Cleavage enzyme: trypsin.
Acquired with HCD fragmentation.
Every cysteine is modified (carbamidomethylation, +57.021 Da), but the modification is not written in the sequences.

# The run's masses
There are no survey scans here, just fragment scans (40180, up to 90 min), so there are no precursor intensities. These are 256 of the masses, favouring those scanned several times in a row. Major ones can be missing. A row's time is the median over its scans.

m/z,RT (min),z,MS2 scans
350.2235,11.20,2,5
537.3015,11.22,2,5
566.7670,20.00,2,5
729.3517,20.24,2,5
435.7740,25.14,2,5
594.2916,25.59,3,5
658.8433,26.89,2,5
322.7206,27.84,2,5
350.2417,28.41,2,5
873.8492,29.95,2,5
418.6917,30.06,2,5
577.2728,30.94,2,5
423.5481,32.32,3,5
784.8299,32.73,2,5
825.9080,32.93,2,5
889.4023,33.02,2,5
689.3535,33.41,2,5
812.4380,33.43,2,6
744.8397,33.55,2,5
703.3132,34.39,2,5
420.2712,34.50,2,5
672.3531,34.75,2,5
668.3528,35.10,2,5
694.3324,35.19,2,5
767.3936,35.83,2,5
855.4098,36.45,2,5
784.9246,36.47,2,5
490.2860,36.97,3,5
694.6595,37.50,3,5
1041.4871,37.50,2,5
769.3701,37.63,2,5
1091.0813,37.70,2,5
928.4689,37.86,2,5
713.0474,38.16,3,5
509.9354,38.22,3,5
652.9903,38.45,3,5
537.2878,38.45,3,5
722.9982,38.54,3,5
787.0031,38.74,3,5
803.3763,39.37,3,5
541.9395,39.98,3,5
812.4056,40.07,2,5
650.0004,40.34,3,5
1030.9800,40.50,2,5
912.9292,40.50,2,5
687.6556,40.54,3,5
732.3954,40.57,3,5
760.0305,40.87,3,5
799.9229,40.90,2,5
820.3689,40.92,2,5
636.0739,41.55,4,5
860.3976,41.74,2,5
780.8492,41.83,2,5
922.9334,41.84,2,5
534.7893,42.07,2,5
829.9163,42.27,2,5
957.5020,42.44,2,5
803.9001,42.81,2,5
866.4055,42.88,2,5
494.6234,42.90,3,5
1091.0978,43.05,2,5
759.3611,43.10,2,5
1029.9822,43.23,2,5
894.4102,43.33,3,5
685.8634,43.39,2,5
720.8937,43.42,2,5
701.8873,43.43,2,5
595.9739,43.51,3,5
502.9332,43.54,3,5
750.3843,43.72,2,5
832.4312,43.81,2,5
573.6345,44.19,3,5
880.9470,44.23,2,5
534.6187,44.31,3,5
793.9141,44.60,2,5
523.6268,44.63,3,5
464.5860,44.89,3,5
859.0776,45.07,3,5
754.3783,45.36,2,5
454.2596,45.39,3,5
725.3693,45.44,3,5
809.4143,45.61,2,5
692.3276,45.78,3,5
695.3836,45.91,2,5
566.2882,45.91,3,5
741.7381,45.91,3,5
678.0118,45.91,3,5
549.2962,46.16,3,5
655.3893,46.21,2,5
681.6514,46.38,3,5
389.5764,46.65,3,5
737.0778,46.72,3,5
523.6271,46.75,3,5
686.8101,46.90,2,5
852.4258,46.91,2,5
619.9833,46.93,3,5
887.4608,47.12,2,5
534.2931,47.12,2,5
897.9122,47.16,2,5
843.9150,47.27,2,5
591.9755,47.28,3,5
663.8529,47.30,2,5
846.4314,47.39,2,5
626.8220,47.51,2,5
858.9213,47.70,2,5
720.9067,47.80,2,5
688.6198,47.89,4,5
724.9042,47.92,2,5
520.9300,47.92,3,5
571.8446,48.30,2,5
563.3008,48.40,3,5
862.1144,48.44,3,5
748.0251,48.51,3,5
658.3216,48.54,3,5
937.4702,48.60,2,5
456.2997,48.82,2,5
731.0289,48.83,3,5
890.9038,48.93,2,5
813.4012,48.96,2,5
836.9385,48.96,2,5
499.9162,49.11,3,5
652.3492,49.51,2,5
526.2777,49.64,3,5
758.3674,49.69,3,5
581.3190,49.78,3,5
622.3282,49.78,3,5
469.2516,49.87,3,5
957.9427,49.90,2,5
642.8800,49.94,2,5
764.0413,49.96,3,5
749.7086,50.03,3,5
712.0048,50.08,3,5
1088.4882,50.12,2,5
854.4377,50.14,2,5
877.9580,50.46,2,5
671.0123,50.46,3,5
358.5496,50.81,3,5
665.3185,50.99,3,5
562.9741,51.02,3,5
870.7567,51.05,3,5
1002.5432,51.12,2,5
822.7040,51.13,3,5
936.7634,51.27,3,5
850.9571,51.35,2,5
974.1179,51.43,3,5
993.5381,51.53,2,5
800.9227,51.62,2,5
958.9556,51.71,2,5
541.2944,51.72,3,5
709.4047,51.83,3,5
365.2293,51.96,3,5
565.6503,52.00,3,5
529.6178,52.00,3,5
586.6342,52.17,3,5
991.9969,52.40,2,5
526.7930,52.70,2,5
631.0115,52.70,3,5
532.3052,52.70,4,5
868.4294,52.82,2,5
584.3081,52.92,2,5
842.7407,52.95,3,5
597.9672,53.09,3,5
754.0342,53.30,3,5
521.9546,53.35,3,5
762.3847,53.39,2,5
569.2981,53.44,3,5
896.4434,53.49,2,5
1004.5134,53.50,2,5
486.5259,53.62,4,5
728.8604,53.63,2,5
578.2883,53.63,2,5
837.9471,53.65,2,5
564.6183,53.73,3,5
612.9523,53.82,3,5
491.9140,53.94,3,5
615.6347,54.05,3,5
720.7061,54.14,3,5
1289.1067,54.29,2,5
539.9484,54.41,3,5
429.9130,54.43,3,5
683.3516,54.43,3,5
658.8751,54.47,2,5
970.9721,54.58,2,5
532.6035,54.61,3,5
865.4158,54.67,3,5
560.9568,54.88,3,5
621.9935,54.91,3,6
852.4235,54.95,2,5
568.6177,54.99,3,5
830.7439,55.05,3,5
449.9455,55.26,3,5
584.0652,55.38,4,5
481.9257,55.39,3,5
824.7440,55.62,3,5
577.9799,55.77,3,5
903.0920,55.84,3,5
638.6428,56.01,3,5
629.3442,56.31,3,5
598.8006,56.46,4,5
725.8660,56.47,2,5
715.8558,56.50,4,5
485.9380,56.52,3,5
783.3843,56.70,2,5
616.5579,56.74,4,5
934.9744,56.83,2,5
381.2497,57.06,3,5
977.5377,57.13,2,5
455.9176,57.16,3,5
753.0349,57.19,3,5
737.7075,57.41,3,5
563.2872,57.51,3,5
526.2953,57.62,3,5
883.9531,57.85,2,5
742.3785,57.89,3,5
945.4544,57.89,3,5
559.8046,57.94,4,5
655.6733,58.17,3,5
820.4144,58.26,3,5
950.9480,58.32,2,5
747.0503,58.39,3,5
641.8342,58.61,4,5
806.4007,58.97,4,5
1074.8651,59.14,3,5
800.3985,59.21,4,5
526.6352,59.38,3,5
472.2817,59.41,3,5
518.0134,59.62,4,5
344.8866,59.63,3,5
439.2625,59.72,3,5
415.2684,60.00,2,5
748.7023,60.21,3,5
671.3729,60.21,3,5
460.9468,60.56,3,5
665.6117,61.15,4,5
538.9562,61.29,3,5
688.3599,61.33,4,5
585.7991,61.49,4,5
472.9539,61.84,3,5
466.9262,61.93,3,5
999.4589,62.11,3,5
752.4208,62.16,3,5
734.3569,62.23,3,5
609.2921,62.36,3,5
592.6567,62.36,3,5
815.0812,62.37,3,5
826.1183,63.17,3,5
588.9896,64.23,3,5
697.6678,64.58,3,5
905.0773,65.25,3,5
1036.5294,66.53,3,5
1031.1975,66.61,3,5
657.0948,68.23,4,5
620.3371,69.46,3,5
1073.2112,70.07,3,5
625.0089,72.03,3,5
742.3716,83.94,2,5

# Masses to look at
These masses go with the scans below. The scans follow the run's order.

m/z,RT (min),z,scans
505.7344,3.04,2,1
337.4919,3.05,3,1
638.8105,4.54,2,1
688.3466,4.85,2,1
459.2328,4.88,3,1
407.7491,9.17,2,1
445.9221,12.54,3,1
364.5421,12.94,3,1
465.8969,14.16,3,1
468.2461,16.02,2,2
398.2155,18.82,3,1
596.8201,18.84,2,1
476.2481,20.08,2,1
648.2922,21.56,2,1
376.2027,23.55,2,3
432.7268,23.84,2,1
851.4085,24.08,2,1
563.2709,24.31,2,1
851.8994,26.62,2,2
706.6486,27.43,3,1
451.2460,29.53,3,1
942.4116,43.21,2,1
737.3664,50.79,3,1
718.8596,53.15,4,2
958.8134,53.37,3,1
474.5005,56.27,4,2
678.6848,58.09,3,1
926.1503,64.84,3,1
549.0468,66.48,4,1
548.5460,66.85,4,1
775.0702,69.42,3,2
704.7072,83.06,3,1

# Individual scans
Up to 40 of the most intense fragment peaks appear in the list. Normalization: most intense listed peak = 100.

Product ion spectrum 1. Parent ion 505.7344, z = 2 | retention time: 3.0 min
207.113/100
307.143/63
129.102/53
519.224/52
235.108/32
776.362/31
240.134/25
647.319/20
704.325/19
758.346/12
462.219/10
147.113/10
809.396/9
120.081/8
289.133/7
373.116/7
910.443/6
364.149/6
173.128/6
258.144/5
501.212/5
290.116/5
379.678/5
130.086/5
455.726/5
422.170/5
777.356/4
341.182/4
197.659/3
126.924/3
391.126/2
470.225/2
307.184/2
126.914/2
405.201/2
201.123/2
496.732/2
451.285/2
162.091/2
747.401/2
Call: SFEKPDCK
Posterior probability: 99%
Not ruled out: -
Annotation: {"y1 +K": 147.113, "y2 +C": 307.143, "y3 +D": 422.170, "y4 +P": 519.224, "y5 +K": 647.319, "y6 +E": 776.362, "y7++ +F": 462.219, "b2 +SF": 235.108, "b3 +E": 364.149, "b6 +KPD": 704.325, "y1-H2O": 129.102, "y1-NH3": 130.086, "y2-H2O": 289.133, "y2-NH3": 290.116, "y4-H2O": 501.212, "y6-H2O": 758.346, "y6-H2O++": 379.678, "a2": 207.113, "p-H2O++": 496.732, "int(EK-H2O)": 240.134, "int(EK)": 258.144, "int(KPD)": 341.182, "int(PDC)": 373.116, "int(EKPD)": 470.225, "imm F": 120.081}

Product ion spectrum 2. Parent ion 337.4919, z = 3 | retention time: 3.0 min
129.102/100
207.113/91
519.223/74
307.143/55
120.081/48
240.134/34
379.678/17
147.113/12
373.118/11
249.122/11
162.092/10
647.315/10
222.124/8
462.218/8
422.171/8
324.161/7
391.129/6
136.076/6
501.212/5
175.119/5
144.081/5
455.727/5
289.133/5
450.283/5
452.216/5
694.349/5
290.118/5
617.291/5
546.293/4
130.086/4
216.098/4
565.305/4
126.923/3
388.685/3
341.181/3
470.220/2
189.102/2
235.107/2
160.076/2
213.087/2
The same neutral mass as scan 1, at another charge and at about the same time. The peaks in common include that scan's b2, y1, y2, y3, y4, y5 and y7++.
Call: SFEKPDCK
Posterior probability: 99%
Not ruled out: -
Annotation: {"y1 +K": 147.113, "y2 +C": 307.143, "y3 +D": 422.171, "y4 +P": 519.223, "y5 +K": 647.315, "y5++": 324.161, "y6++ +E": 388.685, "y7++ +F": 462.218, "b2 +SF": 235.107, "y1-H2O": 129.102, "y1-NH3": 130.086, "y2-H2O": 289.133, "y2-NH3": 290.118, "y4-H2O": 501.212, "y6-H2O++": 379.678, "a2": 207.113, "int(PD)": 213.087, "int(KPD)": 341.181, "int(PDC)": 373.118, "imm F": 120.081}

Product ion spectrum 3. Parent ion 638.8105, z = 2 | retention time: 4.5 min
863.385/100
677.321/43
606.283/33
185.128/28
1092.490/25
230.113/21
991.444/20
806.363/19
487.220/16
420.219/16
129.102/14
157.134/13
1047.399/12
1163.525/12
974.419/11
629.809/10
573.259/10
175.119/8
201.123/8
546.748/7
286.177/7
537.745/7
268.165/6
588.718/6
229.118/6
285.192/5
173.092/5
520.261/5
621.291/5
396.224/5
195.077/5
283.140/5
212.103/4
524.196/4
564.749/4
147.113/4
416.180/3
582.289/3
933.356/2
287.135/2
Call: IATQGEAGESASR
Posterior probability: 99%
Not ruled out: -
Annotation: {"y1 +R": 175.119, "y4 +SAS": 420.219, "y6 +GE": 606.283, "y7 +A": 677.321, "y8 +E": 806.363, "y9 +G": 863.385, "y10 +Q": 991.444, "y11 +T": 1092.490, "y11++": 546.748, "y12 +A": 1163.525, "b2 +IA": 185.128, "b3 +T": 286.177, "y10-NH3": 974.419, "y10-H2O++": 487.220, "y11-H2O++": 537.745, "y12-H2O++": 573.259, "b3-H2O": 268.165, "b4-H2O": 396.224, "b6-H2O": 582.289, "a2": 157.134, "p-H2O++": 629.809, "int(AT)": 173.092, "int(TQ-H2O)": 212.103, "int(TQ)": 230.113, "int(TQG)": 287.135, "int(TQGE)": 416.180}

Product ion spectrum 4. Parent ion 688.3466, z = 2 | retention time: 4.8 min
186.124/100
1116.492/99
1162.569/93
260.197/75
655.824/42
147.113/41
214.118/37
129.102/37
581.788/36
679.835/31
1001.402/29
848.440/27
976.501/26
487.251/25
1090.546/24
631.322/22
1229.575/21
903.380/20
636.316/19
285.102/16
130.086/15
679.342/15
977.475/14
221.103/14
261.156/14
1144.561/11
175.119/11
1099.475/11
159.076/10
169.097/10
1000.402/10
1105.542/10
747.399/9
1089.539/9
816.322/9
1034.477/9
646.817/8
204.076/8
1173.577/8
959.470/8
Call: NVGEQTSREDLK
Posterior probability: 99%
Not ruled out: -
Annotation: {"y1 +K": 147.113, "y2 +L": 260.197, "y6": 747.399, "y7 +T": 848.440, "y8 +Q": 976.501, "y9 +E": 1105.542, "y10 +G": 1162.569, "y10++": 581.788, "y11++ +V": 631.322, "b2 +NV": 214.118, "b10": 1116.492, "b11 +L": 1229.575, "y1-H2O": 129.102, "y1-NH3": 130.086, "y8-NH3": 959.470, "y10-H2O": 1144.561, "a2": 186.124, "p-H2O++": 679.342, "p-NH3++": 679.835}

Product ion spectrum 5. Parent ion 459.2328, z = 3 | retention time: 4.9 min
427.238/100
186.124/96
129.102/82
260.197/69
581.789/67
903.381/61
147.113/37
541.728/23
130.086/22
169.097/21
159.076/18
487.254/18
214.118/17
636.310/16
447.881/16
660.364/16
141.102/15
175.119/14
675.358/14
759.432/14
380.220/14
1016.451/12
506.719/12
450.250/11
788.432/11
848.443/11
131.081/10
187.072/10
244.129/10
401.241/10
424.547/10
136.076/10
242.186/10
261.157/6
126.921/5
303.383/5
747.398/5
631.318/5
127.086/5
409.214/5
The same neutral mass as scan 4, in a different charge state and at about the same time. Recurring here: scan 4's b2, y1, y2, y6, y7, y10++ and y11++.
Call: NVGEQTSREDLK
Posterior probability: 99%
Not ruled out: -
Annotation: {"y1 +K": 147.113, "y2 +L": 260.197, "y5 +RED": 660.364, "y6 +S": 747.398, "y7 +T": 848.443, "y10++ +GEQ": 581.789, "y11++ +V": 631.318, "b2 +NV": 214.118, "y1-H2O": 129.102, "y1-NH3": 130.086, "y2-H2O": 242.186, "a2": 186.124}

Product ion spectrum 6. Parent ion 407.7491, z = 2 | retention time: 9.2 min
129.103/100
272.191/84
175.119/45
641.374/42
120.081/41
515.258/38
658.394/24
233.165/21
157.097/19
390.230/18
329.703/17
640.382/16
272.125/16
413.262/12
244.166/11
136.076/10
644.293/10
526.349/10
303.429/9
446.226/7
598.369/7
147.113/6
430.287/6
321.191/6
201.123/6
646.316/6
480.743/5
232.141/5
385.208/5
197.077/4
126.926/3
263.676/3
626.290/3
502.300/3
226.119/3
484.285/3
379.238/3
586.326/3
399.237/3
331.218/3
Call: GVDLVRR
Posterior probability: 99%
Not ruled out: -
Annotation: {"y1 +R": 175.119, "y2 +R": 331.218, "y3 +V": 430.287, "y4++ +L": 272.191, "y5 +D": 658.394, "y5++": 329.703, "y6++ +V": 379.238, "b2 +GV": 157.097, "b3 +D": 272.125, "b4 +L": 385.208, "b5 +V": 484.285, "b6 +R": 640.382, "y3-NH3": 413.262, "y4-NH3": 526.349, "y4-NH3++": 263.676, "y5-NH3": 641.374, "y5-NH3++": 321.191, "a2": 129.103, "p-NH3++": 399.237}

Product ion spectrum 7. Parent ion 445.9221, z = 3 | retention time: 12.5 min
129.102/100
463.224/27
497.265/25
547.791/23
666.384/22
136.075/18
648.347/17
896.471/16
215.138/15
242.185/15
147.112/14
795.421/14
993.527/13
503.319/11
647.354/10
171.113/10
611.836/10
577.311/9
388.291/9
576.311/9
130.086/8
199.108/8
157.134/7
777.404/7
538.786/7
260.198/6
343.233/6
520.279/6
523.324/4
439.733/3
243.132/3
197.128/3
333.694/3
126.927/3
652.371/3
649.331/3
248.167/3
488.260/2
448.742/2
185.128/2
Call: unassigned

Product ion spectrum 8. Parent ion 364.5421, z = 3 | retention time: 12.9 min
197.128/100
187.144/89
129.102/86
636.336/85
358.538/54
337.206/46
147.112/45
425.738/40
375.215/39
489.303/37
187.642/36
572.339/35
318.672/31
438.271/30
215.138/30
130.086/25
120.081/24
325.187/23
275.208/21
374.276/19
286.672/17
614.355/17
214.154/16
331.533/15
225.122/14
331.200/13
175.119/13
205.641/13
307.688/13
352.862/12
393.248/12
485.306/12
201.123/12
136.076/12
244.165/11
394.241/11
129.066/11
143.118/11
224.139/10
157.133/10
Call: QLTIM[+15.9949]DVKK
Posterior probability: 99%
Not ruled out: -
Annotation: {"y1 +K": 147.112, "y2 +K": 275.208, "y3 +V": 374.276, "y3++": 187.642, "y4 +D": 489.303, "y5 +M[+15.9949]": 636.336, "y5++": 318.672, "y6++ +I": 375.215, "y7++ +T": 425.738, "y1-H2O": 129.102, "y1-NH3": 130.086, "y5-CH4SO": 572.339, "y5-CH4SO++": 286.672, "b2-H2O": 224.139, "b2-NH3": 225.122, "b3-H2O": 325.187, "b4-H2O": 438.271, "a2": 214.154, "p-H2O+++": 358.538, "int(LT-CO)": 187.144, "int(LT-H2O)": 197.128, "int(LT)": 215.138}

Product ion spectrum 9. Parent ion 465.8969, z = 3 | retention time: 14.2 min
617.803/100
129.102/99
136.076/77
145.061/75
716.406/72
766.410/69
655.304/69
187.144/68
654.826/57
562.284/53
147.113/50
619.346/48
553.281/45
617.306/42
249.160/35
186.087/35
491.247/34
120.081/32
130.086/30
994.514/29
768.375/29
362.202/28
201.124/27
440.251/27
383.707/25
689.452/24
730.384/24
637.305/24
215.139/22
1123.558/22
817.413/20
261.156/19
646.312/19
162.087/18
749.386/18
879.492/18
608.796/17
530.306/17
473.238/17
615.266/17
Call: SGQEDIFKETNK
Posterior probability: 99%
Not ruled out: -
Annotation: {"y1 +K": 147.113, "y2 +N": 261.156, "y3 +T": 362.202, "y4 +E": 491.247, "y5 +K": 619.346, "y6 +F": 766.410, "y6++": 383.707, "y7 +I": 879.492, "y7++": 440.251, "y8 +D": 994.514, "y9 +E": 1123.558, "y9++": 562.284, "y11++ +GQ": 654.826, "b2 +SG": 145.061, "y1-H2O": 129.102, "y1-NH3": 130.086, "y4-H2O": 473.238, "y6-NH3": 749.386, "y9-H2O++": 553.281, "y10-H2O++": 617.306, "y10-NH3++": 617.803, "y11-NH3++": 646.312, "int(GQ)": 186.087, "imm F": 120.081}

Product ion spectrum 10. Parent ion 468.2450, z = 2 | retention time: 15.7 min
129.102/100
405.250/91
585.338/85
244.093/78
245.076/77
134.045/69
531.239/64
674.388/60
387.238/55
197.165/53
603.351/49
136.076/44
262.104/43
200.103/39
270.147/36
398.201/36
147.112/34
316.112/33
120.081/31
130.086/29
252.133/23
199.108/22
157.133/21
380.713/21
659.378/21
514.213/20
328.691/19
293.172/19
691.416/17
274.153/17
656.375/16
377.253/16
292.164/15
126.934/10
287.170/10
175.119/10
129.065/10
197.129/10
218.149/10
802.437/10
Call: KYLPTAQD
Posterior probability: 99%
Not ruled out: -
Annotation: {"y1 +D": 134.045, "y2 +Q": 262.104, "y5 +PTA": 531.239, "b2 +KY": 292.164, "b3 +L": 405.250, "b5 +PT": 603.351, "b6 +A": 674.388, "b7 +Q": 802.437, "y2-H2O": 244.093, "y2-NH3": 245.076, "y3-NH3": 316.112, "y5-NH3": 514.213, "b2-H2O": 274.153, "b3-H2O": 387.238, "b5-H2O": 585.338, "b5-H2O++": 293.172, "b6-H2O": 656.375, "b6-H2O++": 328.691, "a3": 377.253, "int(PT)": 199.108, "int(AQ)": 200.103, "int(PTA-H2O)": 252.133, "int(PTA)": 270.147, "int(PTAQ)": 398.201, "imm Y": 136.076}

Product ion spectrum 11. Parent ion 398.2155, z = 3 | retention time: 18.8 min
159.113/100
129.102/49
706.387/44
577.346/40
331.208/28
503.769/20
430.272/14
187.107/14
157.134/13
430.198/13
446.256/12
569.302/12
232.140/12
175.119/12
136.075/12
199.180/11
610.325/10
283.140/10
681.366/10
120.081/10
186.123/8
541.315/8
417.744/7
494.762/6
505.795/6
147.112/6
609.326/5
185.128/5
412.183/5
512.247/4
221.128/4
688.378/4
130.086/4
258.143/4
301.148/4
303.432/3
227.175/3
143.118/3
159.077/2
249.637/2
Call: SVDGKEFVVGR
Posterior probability: 99%
Not ruled out: -
Annotation: {"y1 +R": 175.119, "y2 +G": 232.140, "y3 +V": 331.208, "y4 +V": 430.272, "y5 +F": 577.346, "y6 +E": 706.387, "y7++ +K": 417.744, "y8++ +G": 446.256, "y9++ +D": 503.769, "b2 +SV": 187.107, "y6-H2O": 688.378, "y9-H2O++": 494.762, "a2": 159.113, "int(GK)": 186.123, "int(KE)": 258.143, "int(DGK)": 301.148, "imm F": 120.081}

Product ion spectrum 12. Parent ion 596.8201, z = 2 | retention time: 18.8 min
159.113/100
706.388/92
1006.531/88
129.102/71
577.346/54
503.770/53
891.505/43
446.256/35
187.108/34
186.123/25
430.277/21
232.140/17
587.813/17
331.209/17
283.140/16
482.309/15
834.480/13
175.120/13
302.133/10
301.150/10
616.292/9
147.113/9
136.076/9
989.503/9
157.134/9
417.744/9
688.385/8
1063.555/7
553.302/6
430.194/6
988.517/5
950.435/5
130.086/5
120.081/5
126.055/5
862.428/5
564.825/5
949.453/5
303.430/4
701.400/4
Same neutral mass as scan 11, at another charge and at about the same time. Shared peaks include that scan's y2, y3, y4, y5, y6, y7++, y8++ and y9++.
Call: SVDGKEFVVGR
Posterior probability: 99%
Not ruled out: -
Annotation: {"y1 +R": 175.120, "y2 +G": 232.140, "y3 +V": 331.209, "y4 +V": 430.277, "y5 +F": 577.346, "y6 +E": 706.388, "y7 +K": 834.480, "y7++": 417.744, "y8 +G": 891.505, "y8++": 446.256, "y9 +D": 1006.531, "y9++": 503.770, "y10++ +V": 553.302, "b2 +SV": 187.108, "b3 +D": 302.133, "b6 +GKE": 616.292, "b8 +FV": 862.428, "y6-H2O": 688.385, "y9-H2O": 988.517, "y9-NH3": 989.503, "a2": 159.113, "p-H2O++": 587.813, "int(GK)": 186.123, "int(DGK)": 301.150, "int(DGKE)": 430.194, "imm F": 120.081}

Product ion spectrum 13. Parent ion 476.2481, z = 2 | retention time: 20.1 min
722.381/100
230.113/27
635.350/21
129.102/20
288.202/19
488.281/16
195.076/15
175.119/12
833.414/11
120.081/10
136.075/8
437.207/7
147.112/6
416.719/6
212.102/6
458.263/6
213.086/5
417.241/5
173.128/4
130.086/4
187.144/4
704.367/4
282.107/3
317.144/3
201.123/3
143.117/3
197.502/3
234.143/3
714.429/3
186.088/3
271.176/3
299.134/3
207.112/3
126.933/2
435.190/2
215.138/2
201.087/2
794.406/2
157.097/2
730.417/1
Call: TQSFAELR
Posterior probability: 99%
Not ruled out: -
Annotation: {"y1 +R": 175.119, "y2 +L": 288.202, "y3 +E": 417.241, "y4 +A": 488.281, "y5 +F": 635.350, "y6 +S": 722.381, "b2 +TQ": 230.113, "b3 +S": 317.144, "y2-NH3": 271.176, "y6-H2O": 704.367, "y7-NH3": 833.414, "y7-H2O++": 416.719, "b2-H2O": 212.102, "b2-NH3": 213.086, "b3-H2O": 299.134, "int(AE)": 201.087, "imm F": 120.081}

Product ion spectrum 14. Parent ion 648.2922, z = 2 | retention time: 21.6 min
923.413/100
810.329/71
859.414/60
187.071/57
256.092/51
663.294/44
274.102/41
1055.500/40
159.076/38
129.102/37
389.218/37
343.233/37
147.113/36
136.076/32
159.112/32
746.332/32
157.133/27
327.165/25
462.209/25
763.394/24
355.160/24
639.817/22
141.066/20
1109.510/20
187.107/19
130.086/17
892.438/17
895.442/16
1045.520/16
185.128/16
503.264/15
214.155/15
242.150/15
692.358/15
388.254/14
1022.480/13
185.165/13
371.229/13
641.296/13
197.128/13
Call: GESVLM[+15.9949]CCPVK
Posterior probability: 99%
Not ruled out: -
Annotation: {"y1 +K": 147.113, "y3 +PV": 343.233, "y4 +C": 503.264, "y5 +C": 663.294, "y6 +M[+15.9949]": 810.329, "y7 +L": 923.413, "y7++": 462.209, "y8 +V": 1022.480, "y9 +S": 1109.510, "b2 +GE": 187.071, "b3 +S": 274.102, "y1-H2O": 129.102, "y1-NH3": 130.086, "y6-CH4SO": 746.332, "y7-CH4SO": 859.414, "y9-CH4SO": 1045.520, "b3-H2O": 256.092, "b4-H2O": 355.160, "a2": 159.076, "int(SV-CO)": 159.112, "int(SV)": 187.107, "int(PV)": 197.128}

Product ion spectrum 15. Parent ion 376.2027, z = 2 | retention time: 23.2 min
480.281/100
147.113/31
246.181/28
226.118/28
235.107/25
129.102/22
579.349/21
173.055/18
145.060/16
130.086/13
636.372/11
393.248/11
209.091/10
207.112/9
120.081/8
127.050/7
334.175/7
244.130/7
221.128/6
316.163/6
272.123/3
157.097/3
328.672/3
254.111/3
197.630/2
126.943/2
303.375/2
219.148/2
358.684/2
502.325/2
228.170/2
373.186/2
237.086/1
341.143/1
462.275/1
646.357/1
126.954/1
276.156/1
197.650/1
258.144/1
Call: DGVSFVK
Posterior probability: 99%
Not ruled out: -
Annotation: {"y1 +K": 147.113, "y2 +V": 246.181, "y3 +F": 393.248, "y4 +S": 480.281, "y5 +V": 579.349, "y6 +G": 636.372, "b2 +DG": 173.055, "b3 +V": 272.123, "y1-H2O": 129.102, "y1-NH3": 130.086, "y2-H2O": 228.170, "y4-H2O": 462.275, "b3-H2O": 254.111, "b4-H2O": 341.143, "a2": 145.060, "a3": 244.130, "int(GV)": 157.097, "int(SF-CO)": 207.112, "int(SF)": 235.107, "int(VSF-H2O)": 316.163, "int(VSF)": 334.175, "imm F": 120.081}

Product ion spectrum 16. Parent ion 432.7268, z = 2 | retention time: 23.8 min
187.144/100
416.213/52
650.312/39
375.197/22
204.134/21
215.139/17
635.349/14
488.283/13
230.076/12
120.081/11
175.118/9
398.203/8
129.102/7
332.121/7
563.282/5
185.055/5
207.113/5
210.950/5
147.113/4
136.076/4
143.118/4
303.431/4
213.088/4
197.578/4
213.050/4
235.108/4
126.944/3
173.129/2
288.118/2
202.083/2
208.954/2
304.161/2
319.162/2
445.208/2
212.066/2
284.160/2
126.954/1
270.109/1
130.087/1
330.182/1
Call: TLSFPDGK
Posterior probability: 98%
Not ruled out: -
Annotation: {"y1 +K": 147.113, "y2 +G": 204.134, "y3 +D": 319.162, "y4 +P": 416.213, "y5 +F": 563.282, "y6 +S": 650.312, "b2 +TL": 215.139, "y1-H2O": 129.102, "y1-NH3": 130.087, "y4-H2O": 398.203, "b3-H2O": 284.160, "a2": 187.144, "int(SF-CO)": 207.113, "int(PD)": 213.088, "int(SF)": 235.108, "int(PDG)": 270.109, "imm F": 120.081}

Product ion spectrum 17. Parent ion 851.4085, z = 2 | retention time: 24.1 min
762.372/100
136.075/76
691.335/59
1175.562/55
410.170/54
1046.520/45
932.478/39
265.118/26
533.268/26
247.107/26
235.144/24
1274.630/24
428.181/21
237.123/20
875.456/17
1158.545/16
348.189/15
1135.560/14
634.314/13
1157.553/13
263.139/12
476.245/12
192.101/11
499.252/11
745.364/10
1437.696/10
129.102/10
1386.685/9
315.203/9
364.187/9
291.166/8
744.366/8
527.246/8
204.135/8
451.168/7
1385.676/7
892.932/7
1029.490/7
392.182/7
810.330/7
Call: YTYVENGIAGTGGAGSGK
Posterior probability: 99%
Not ruled out: -
Annotation: {"y2 +GK": 204.135, "y3 +S": 291.166, "y4 +G": 348.189, "y6 +GA": 476.245, "y7 +G": 533.268, "y8 +T": 634.314, "y9 +G": 691.335, "y10 +A": 762.372, "y11 +I": 875.456, "y12 +G": 932.478, "y13 +N": 1046.520, "y14 +E": 1175.562, "y15 +V": 1274.630, "y16 +Y": 1437.696, "b2 +YT": 265.118, "b3 +Y": 428.181, "b4 +V": 527.246, "y1-H2O": 129.102, "y10-H2O": 744.366, "y13-NH3": 1029.490, "y14-H2O": 1157.553, "y14-NH3": 1158.545, "b2-H2O": 247.107, "b3-H2O": 410.170, "b7-NH3": 810.330, "a2": 237.123, "a4": 499.252, "int(YV-CO)": 235.144, "int(YV)": 263.139, "int(TYV)": 364.187, "int(YVE)": 392.182, "imm Y": 136.075}

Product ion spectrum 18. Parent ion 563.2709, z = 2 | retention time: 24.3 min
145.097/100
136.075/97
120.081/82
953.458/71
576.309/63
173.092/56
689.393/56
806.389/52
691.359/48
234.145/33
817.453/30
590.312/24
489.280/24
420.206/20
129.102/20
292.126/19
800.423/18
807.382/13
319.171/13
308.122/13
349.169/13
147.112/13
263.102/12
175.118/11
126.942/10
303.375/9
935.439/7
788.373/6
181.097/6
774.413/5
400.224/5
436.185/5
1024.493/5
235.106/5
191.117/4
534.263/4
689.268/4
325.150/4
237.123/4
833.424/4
Call: TAFDTGIADSK
Posterior probability: 90%
Not ruled out: -
Annotation: {"y1 +K": 147.112, "y2 +S": 234.145, "y3 +D": 349.169, "y4 +A": 420.206, "y6 +GI": 590.312, "y7 +T": 691.359, "y8 +D": 806.389, "y9 +F": 953.458, "y10 +A": 1024.493, "b2 +TA": 173.092, "y1-H2O": 129.102, "y8-H2O": 788.373, "y9-H2O": 935.439, "a2": 145.097, "int(FD-CO)": 235.106, "int(FD)": 263.102, "imm F": 120.081}

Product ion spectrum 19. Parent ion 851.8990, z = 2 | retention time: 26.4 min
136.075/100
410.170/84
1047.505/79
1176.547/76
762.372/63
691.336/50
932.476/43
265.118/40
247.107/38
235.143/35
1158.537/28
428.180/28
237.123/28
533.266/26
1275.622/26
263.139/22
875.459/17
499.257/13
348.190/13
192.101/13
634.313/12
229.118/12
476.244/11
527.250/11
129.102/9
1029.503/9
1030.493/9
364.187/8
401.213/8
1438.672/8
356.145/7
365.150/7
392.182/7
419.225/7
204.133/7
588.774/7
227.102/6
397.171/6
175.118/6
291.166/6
Against scan 17, the neutral mass is about 0.98 Da heavier. Recurring here: that scan's y4, y6, y7, y8, y9, y10, y11 and y12. Shifted by that mass: scan 17's y13 to 1047.505, y14 to 1176.547, y15 to 1275.622, y16 to 1438.672.
Call: YTYVEN[+0.9840]GIAGTGGAGSGK
Posterior probability: 99%
Not ruled out: -
Annotation: {"y2 +GK": 204.133, "y3 +S": 291.166, "y4 +G": 348.190, "y5 +A": 419.225, "y6 +G": 476.244, "y7 +G": 533.266, "y8 +T": 634.313, "y9 +G": 691.336, "y10 +A": 762.372, "y11 +I": 875.459, "y12 +G": 932.476, "y13 +N[+0.9840]": 1047.505, "y14 +E": 1176.547, "y14++": 588.774, "y15 +V": 1275.622, "y16 +Y": 1438.672, "b2 +YT": 265.118, "b3 +Y": 428.180, "b4 +V": 527.250, "y1-H2O": 129.102, "y5-H2O": 401.213, "y13-H2O": 1029.503, "y14-H2O": 1158.537, "b2-H2O": 247.107, "b3-H2O": 410.170, "a2": 237.123, "a4": 499.257, "int(VE)": 229.118, "int(YV-CO)": 235.143, "int(YV)": 263.139, "int(TYV)": 364.187, "int(YVE)": 392.182, "imm Y": 136.075}

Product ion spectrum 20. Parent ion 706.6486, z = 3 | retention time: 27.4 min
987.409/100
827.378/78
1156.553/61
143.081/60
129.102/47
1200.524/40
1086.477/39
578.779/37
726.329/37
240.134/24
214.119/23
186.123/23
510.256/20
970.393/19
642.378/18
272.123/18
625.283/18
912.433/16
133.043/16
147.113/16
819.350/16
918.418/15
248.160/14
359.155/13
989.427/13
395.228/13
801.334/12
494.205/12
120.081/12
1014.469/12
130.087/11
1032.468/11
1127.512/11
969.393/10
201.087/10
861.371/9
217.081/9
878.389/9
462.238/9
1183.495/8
Call: AAESSTGTNVNVCTTDDFTK
Posterior probability: 99%
Not ruled out: -
Annotation: {"y1 +K": 147.113, "y2 +T": 248.160, "y3 +F": 395.228, "y4 +D": 510.256, "y5 +D": 625.283, "y6 +T": 726.329, "y7 +T": 827.378, "y8 +C": 987.409, "y8++": 494.205, "y9 +V": 1086.477, "y10 +N": 1200.524, "b2 +AA": 143.081, "b3 +E": 272.123, "b4 +S": 359.155, "b9": 819.350, "b10 +V": 918.418, "b11 +N": 1032.468, "y1-H2O": 129.102, "y1-NH3": 130.087, "y8-H2O": 969.393, "y10-NH3": 1183.495, "b9-H2O": 801.334, "int(NV-CO)": 186.123, "int(AE)": 201.087, "int(NV)": 214.119, "int(ES)": 217.081, "imm F": 120.081, "imm C(cam)": 133.043}

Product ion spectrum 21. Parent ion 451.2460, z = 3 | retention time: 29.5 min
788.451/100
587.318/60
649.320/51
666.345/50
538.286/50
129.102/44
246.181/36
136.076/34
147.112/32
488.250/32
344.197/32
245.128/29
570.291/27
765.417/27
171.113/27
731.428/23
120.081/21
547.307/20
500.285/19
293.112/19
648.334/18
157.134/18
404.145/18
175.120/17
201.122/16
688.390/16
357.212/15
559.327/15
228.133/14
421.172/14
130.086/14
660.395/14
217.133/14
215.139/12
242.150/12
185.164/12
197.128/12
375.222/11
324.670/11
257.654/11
Call: DKPFVVQYEVK
Posterior probability: 99%
Not ruled out: -
Annotation: {"y1 +K": 147.112, "y2 +V": 246.181, "y3 +E": 375.222, "y4 +Y": 538.286, "y5 +Q": 666.345, "y6 +V": 765.417, "b4": 488.250, "b5 +V": 587.318, "y1-H2O": 129.102, "y1-NH3": 130.086, "y3-H2O": 357.212, "y5-H2O": 648.334, "y5-NH3": 649.320, "y5-H2O++": 324.670, "b5-NH3": 570.291, "int(PF-CO)": 217.133, "int(VQ)": 228.133, "int(PF)": 245.128, "int(YE)": 293.112, "int(PFV)": 344.197, "int(QYE)": 421.172, "imm F": 120.081, "imm Y": 136.076}

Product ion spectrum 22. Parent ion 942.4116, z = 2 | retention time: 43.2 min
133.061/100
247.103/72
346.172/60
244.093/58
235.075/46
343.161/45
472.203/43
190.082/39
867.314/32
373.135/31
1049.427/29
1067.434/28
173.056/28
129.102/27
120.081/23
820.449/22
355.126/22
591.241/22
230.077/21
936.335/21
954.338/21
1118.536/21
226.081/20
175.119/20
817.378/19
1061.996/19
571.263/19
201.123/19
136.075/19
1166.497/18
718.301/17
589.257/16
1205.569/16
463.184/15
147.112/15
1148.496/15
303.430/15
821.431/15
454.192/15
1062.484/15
Call: no peptide assigned

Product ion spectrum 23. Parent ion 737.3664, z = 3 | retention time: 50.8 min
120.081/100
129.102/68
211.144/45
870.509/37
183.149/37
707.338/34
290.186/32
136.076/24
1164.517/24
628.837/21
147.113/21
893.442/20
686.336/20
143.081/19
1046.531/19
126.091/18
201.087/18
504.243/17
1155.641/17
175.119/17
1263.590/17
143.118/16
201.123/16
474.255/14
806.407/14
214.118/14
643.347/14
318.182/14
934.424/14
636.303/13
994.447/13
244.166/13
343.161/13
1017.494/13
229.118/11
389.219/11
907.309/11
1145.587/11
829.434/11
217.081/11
Call: AAAEVNKEFGLDASVADNIM[+15.9949]K as its M+1 isotope
Posterior probability: 90%
Not ruled out: -
Annotation: {"y1 +K": 147.113, "y5": 636.303, "y6 +A": 707.338, "y7 +V": 806.407, "y8 +S": 893.442, "b2 +AA": 143.081, "b3 +A": 214.118, "b4 +E": 343.161, "b10": 1017.494, "y1-H2O": 129.102, "y3-H2O": 389.219, "y4-NH3": 504.243, "int(FGL)": 318.182, "imm F": 120.081}

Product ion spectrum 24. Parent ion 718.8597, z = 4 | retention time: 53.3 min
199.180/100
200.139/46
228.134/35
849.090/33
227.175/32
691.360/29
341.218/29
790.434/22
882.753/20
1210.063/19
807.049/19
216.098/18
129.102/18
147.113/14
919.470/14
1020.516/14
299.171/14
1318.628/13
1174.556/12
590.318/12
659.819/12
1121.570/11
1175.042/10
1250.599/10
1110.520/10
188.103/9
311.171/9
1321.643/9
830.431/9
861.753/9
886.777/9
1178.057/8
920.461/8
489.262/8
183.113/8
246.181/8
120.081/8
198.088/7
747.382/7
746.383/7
Call: LINLAEDDM[+15.9949]TKYKAETTEVTTENVK
Posterior probability: 99%
Not ruled out: -
Annotation: {"y1 +K": 147.113, "y2 +V": 246.181, "y4 +EN": 489.262, "y5 +T": 590.318, "y6 +T": 691.360, "y7 +V": 790.434, "y8 +E": 919.470, "y9 +T": 1020.516, "y10 +T": 1121.570, "y11 +E": 1250.599, "y12 +A": 1321.643, "y20++": 1174.556, "y21++ +A": 1210.063, "y21+++": 807.049, "y23+++ +NL": 882.753, "y24+++ +I": 920.461, "b2 +LI": 227.175, "b3 +N": 341.218, "y1-H2O": 129.102, "y21-CH4SO++": 1178.057, "a2": 199.180, "int(KA)": 200.139, "int(IN)": 228.134, "int(NLA)": 299.171}

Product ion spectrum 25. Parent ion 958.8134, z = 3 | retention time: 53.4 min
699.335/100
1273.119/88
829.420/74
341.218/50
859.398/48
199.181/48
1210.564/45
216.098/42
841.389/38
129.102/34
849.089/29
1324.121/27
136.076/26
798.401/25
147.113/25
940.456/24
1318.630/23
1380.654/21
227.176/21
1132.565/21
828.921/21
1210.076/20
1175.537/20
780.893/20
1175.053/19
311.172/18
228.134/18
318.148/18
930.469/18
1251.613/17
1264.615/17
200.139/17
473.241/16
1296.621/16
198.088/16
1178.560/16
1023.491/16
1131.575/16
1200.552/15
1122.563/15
Call: LINLAEDDM[+15.9949]TKYKAETTEVTTEN[+0.9840]VK as its M+1 isotope
Posterior probability: 35%
Not ruled out: NTLPSSETVKQELQPDEFPDRSEVK as its M+1 isotope, probability 20%
Annotation (best match): {"y1 +K": 147.113, "y10": 1122.563, "y11 +E": 1251.613, "y20++": 1175.053, "y21++ +A": 1210.564, "y23++ +NL": 1324.121, "y24++ +I": 1380.654, "b2 +LI": 227.176, "b3 +N": 341.218, "y1-H2O": 129.102, "y14-H2O++": 798.401, "y21-CH4SO++": 1178.560, "a2": 199.181, "imm Y": 136.076}

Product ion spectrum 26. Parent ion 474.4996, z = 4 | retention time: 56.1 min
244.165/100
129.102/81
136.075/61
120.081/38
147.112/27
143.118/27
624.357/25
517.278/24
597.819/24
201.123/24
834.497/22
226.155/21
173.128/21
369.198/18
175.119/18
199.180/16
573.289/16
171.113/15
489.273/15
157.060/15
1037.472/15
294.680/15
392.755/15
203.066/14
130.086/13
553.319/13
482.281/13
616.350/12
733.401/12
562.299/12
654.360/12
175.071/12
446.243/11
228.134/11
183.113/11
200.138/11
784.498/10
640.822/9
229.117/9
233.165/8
Call: SDLNPADGKYPIAALGHR
Posterior probability: 90%
Not ruled out: -
Annotation: {"y1 +R": 175.119, "y3 +GH": 369.198, "y4 +L": 482.281, "y5 +A": 553.319, "y6 +A": 624.357, "y8 +PI": 834.497, "y14++": 733.401, "y14+++": 489.273, "b2 +SD": 203.066, "a2": 175.071, "imm Y": 136.075}

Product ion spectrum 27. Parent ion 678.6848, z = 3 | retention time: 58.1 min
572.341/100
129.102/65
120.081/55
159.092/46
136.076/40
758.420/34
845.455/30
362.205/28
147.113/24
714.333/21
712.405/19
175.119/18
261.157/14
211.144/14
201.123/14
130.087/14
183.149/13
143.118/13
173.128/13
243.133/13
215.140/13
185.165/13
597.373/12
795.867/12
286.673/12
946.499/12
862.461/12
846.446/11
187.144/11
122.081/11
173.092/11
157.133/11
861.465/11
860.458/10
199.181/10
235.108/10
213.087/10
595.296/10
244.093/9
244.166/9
Call: KQLQVDFSNESWPITGGK
Posterior probability: 99%
Not ruled out: -
Annotation: {"y1 +K": 147.113, "y3 +GG": 261.157, "y4 +T": 362.205, "y6 +PI": 572.341, "y6++": 286.673, "y7 +W": 758.420, "y8 +S": 845.455, "b5": 597.373, "b6 +D": 712.405, "b8 +FS": 946.499, "b10++ +NE": 595.296, "y1-H2O": 129.102, "y1-NH3": 130.087, "y4-NH3++": 173.092, "b2-H2O++": 120.081, "int(PI-CO)": 183.149, "int(IT-CO)": 187.144, "int(PI)": 211.144, "int(IT)": 215.140, "int(FS)": 235.108, "int(NE)": 244.093, "imm W": 159.092}

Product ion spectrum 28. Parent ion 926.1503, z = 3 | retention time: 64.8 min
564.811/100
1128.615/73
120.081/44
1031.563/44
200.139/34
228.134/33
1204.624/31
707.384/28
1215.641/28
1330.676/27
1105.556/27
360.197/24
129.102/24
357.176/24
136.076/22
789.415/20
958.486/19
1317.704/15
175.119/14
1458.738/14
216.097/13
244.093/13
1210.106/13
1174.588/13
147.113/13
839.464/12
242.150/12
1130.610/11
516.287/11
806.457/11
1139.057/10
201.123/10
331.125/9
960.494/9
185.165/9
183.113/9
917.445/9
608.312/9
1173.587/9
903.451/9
Call: NTTVGKDELFVIQDSPPQVSFIGQR as its M+1 isotope
Posterior probability: 99%
Not ruled out: -
Annotation: {"y1 +R": 175.119, "y3 +GQ": 360.197, "y6 +SFI": 707.384, "y7 +V": 806.457, "y9 +PQ": 1031.563, "y9++": 516.287, "y10 +P": 1128.615, "y10++": 564.811, "y11 +S": 1215.641, "y12 +D": 1330.676, "y13 +Q": 1458.738, "b2 +NT": 216.097, "b9": 958.486, "b10 +F": 1105.556, "b11 +V": 1204.624, "b12 +I": 1317.704, "int(TV-H2O)": 183.113, "int(QV-CO)": 200.139, "int(TV)": 201.123, "int(QV)": 228.134, "int(IQ)": 242.150, "int(QD)": 244.093, "int(QDS)": 331.125, "int(IQD)": 357.176, "imm F": 120.081}

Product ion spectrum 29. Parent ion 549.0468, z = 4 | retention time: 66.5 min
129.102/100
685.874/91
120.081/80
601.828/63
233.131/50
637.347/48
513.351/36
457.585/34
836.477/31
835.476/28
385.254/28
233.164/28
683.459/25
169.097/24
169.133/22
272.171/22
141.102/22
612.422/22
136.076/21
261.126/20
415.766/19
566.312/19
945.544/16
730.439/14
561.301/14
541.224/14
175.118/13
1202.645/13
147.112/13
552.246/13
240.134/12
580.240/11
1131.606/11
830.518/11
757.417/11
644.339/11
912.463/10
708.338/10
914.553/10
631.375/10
Call: M[+15.9949]LDGFKIPAAGEDFAVKLPR as its M+2 isotope
Posterior probability: 99%
Not ruled out: -
Annotation: {"y1 +R": 175.118, "y2 +P": 272.171, "y3 +L": 385.254, "y4 +K": 513.351, "y5 +V": 612.422, "y6 +A": 683.459, "y7 +F": 830.518, "y7++": 415.766, "y8 +D": 945.544, "y10 +GE": 1131.606, "y10++": 566.312, "y11 +A": 1202.645, "y11++": 601.828, "y12++ +A": 637.347, "y13++ +P": 685.874, "y13+++": 457.585, "y18+++": 644.339, "b2 +M[+15.9949]L": 261.126, "b5 +DGF": 580.240, "b6 +K": 708.338, "b7-CH4SO": 757.417, "a2": 233.131, "a5": 552.246, "int(PA-CO)": 141.102, "int(PA)": 169.097, "int(PAA)": 240.134, "int(PAAGED)": 541.224, "imm F": 120.081}

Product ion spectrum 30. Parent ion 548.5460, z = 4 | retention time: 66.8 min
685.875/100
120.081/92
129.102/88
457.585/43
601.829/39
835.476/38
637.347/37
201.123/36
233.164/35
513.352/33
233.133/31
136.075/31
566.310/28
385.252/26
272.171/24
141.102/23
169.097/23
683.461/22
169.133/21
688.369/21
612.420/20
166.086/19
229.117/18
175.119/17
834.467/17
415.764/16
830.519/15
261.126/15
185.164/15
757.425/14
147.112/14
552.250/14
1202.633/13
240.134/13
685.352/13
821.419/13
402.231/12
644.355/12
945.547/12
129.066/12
Call: M[+15.9949]LDGFKIPAAGEDFAVKLPR
Posterior probability: 99%
Not ruled out: -
Annotation: {"y1 +R": 175.119, "y2 +P": 272.171, "y3 +L": 385.252, "y4 +K": 513.352, "y5 +V": 612.420, "y6 +A": 683.461, "y7 +F": 830.519, "y7++": 415.764, "y8 +D": 945.547, "y10++ +GE": 566.310, "y11 +A": 1202.633, "y11++": 601.829, "y12++ +A": 637.347, "y13++ +P": 685.875, "y13+++": 457.585, "y18+++": 644.355, "b2 +M[+15.9949]L": 261.126, "b7": 821.419, "b7-CH4SO": 757.425, "a2": 233.133, "int(AG)": 129.066, "int(PA-CO)": 141.102, "int(PA)": 169.097, "int(LD-CO)": 201.123, "int(LD)": 229.117, "int(PAA)": 240.134, "imm F": 120.081}

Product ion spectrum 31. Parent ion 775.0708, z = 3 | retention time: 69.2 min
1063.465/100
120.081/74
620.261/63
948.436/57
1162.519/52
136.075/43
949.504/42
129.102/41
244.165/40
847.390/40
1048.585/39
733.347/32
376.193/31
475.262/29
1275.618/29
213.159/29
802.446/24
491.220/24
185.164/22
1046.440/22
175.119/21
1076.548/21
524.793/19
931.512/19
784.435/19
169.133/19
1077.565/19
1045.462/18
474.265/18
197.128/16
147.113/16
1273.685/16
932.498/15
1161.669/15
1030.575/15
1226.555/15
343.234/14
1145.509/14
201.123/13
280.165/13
Call: EFKGQVLFVLVDTNIEDNSR
Posterior probability: 99%
Not ruled out: -
Annotation: {"y1 +R": 175.119, "y3 +NS": 376.193, "y4 +D": 491.220, "y5 +E": 620.261, "y6 +I": 733.347, "y7 +N": 847.390, "y8 +T": 948.436, "y9 +D": 1063.465, "y11 +LV": 1275.618, "b7": 802.446, "b8 +F": 949.504, "b8++": 475.262, "b9 +V": 1048.585, "b9++": 524.793, "b10 +L": 1161.669, "y9-H2O": 1045.462, "y9-NH3": 1046.440, "y10-NH3": 1145.509, "b7-H2O": 784.435, "b8-H2O": 931.512, "b9-H2O": 1030.575, "int(VL-CO)": 185.164, "int(VL)": 213.159, "imm F": 120.081}

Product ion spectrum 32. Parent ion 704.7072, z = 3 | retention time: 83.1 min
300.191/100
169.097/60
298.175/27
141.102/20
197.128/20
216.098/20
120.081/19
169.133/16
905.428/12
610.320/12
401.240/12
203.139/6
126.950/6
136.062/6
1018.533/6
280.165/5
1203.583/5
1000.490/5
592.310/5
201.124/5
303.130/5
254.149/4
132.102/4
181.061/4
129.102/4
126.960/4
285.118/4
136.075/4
Call: SQSLGDFLGIANPGSAPVTPAL
Posterior probability: 90%
Not ruled out: -
Annotation: {"y1 +L": 132.102, "y2 +A": 203.139, "y3 +P": 300.191, "y4 +T": 401.240, "b2 +SQ": 216.098, "b3 +S": 303.130, "b9": 905.428, "b3-H2O": 285.118, "int(AP-CO)": 141.102, "int(AP)": 169.097, "int(PV-CO)": 169.133, "int(PV)": 197.128, "int(SL)": 201.124, "int(PVT-H2O)": 280.165, "int(PVT)": 298.175, "imm F": 120.081}

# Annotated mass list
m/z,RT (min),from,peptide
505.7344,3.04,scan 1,SFEKPDCK
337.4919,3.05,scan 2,SFEKPDCK
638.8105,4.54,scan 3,IATQGEAGESASR
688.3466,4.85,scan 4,NVGEQTSREDLK
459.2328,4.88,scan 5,NVGEQTSREDLK
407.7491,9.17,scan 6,GVDLVRR
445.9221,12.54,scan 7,unknown
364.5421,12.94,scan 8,QLTIM[+15.9949]DVKK
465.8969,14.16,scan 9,SGQEDIFKETNK
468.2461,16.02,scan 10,KYLPTAQD
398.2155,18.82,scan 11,SVDGKEFVVGR
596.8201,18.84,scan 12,SVDGKEFVVGR
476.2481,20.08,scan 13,TQSFAELR
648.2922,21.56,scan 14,GESVLM[+15.9949]CCPVK
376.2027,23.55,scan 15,DGVSFVK
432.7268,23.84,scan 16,TLSFPDGK
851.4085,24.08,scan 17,YTYVENGIAGTGGAGSGK
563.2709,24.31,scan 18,TAFDTGIADSK
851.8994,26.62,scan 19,YTYVEN[+0.9840]GIAGTGGAGSGK
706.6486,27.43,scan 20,AAESSTGTNVNVCTTDDFTK
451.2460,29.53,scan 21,DKPFVVQYEVK
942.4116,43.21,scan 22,unknown
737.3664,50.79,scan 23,AAAEVNKEFGLDASVADNIM[+15.9949]K as its M+1 isotope
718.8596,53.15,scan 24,LINLAEDDM[+15.9949]TKYKAETTEVTTENVK
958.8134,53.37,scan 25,LINLAEDDM[+15.9949]TKYKAETTEVTTEN[+0.9840]VK as its M+1 isotope (only a guess)
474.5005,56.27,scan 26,SDLNPADGKYPIAALGHR
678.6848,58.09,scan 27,KQLQVDFSNESWPITGGK
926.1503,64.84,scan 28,NTTVGKDELFVIQDSPPQVSFIGQR as its M+1 isotope
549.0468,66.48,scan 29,M[+15.9949]LDGFKIPAAGEDFAVKLPR as its M+2 isotope
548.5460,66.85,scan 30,M[+15.9949]LDGFKIPAAGEDFAVKLPR
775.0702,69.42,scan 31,EFKGQVLFVLVDTNIEDNSR
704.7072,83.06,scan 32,SQSLGDFLGIANPGSAPVTPAL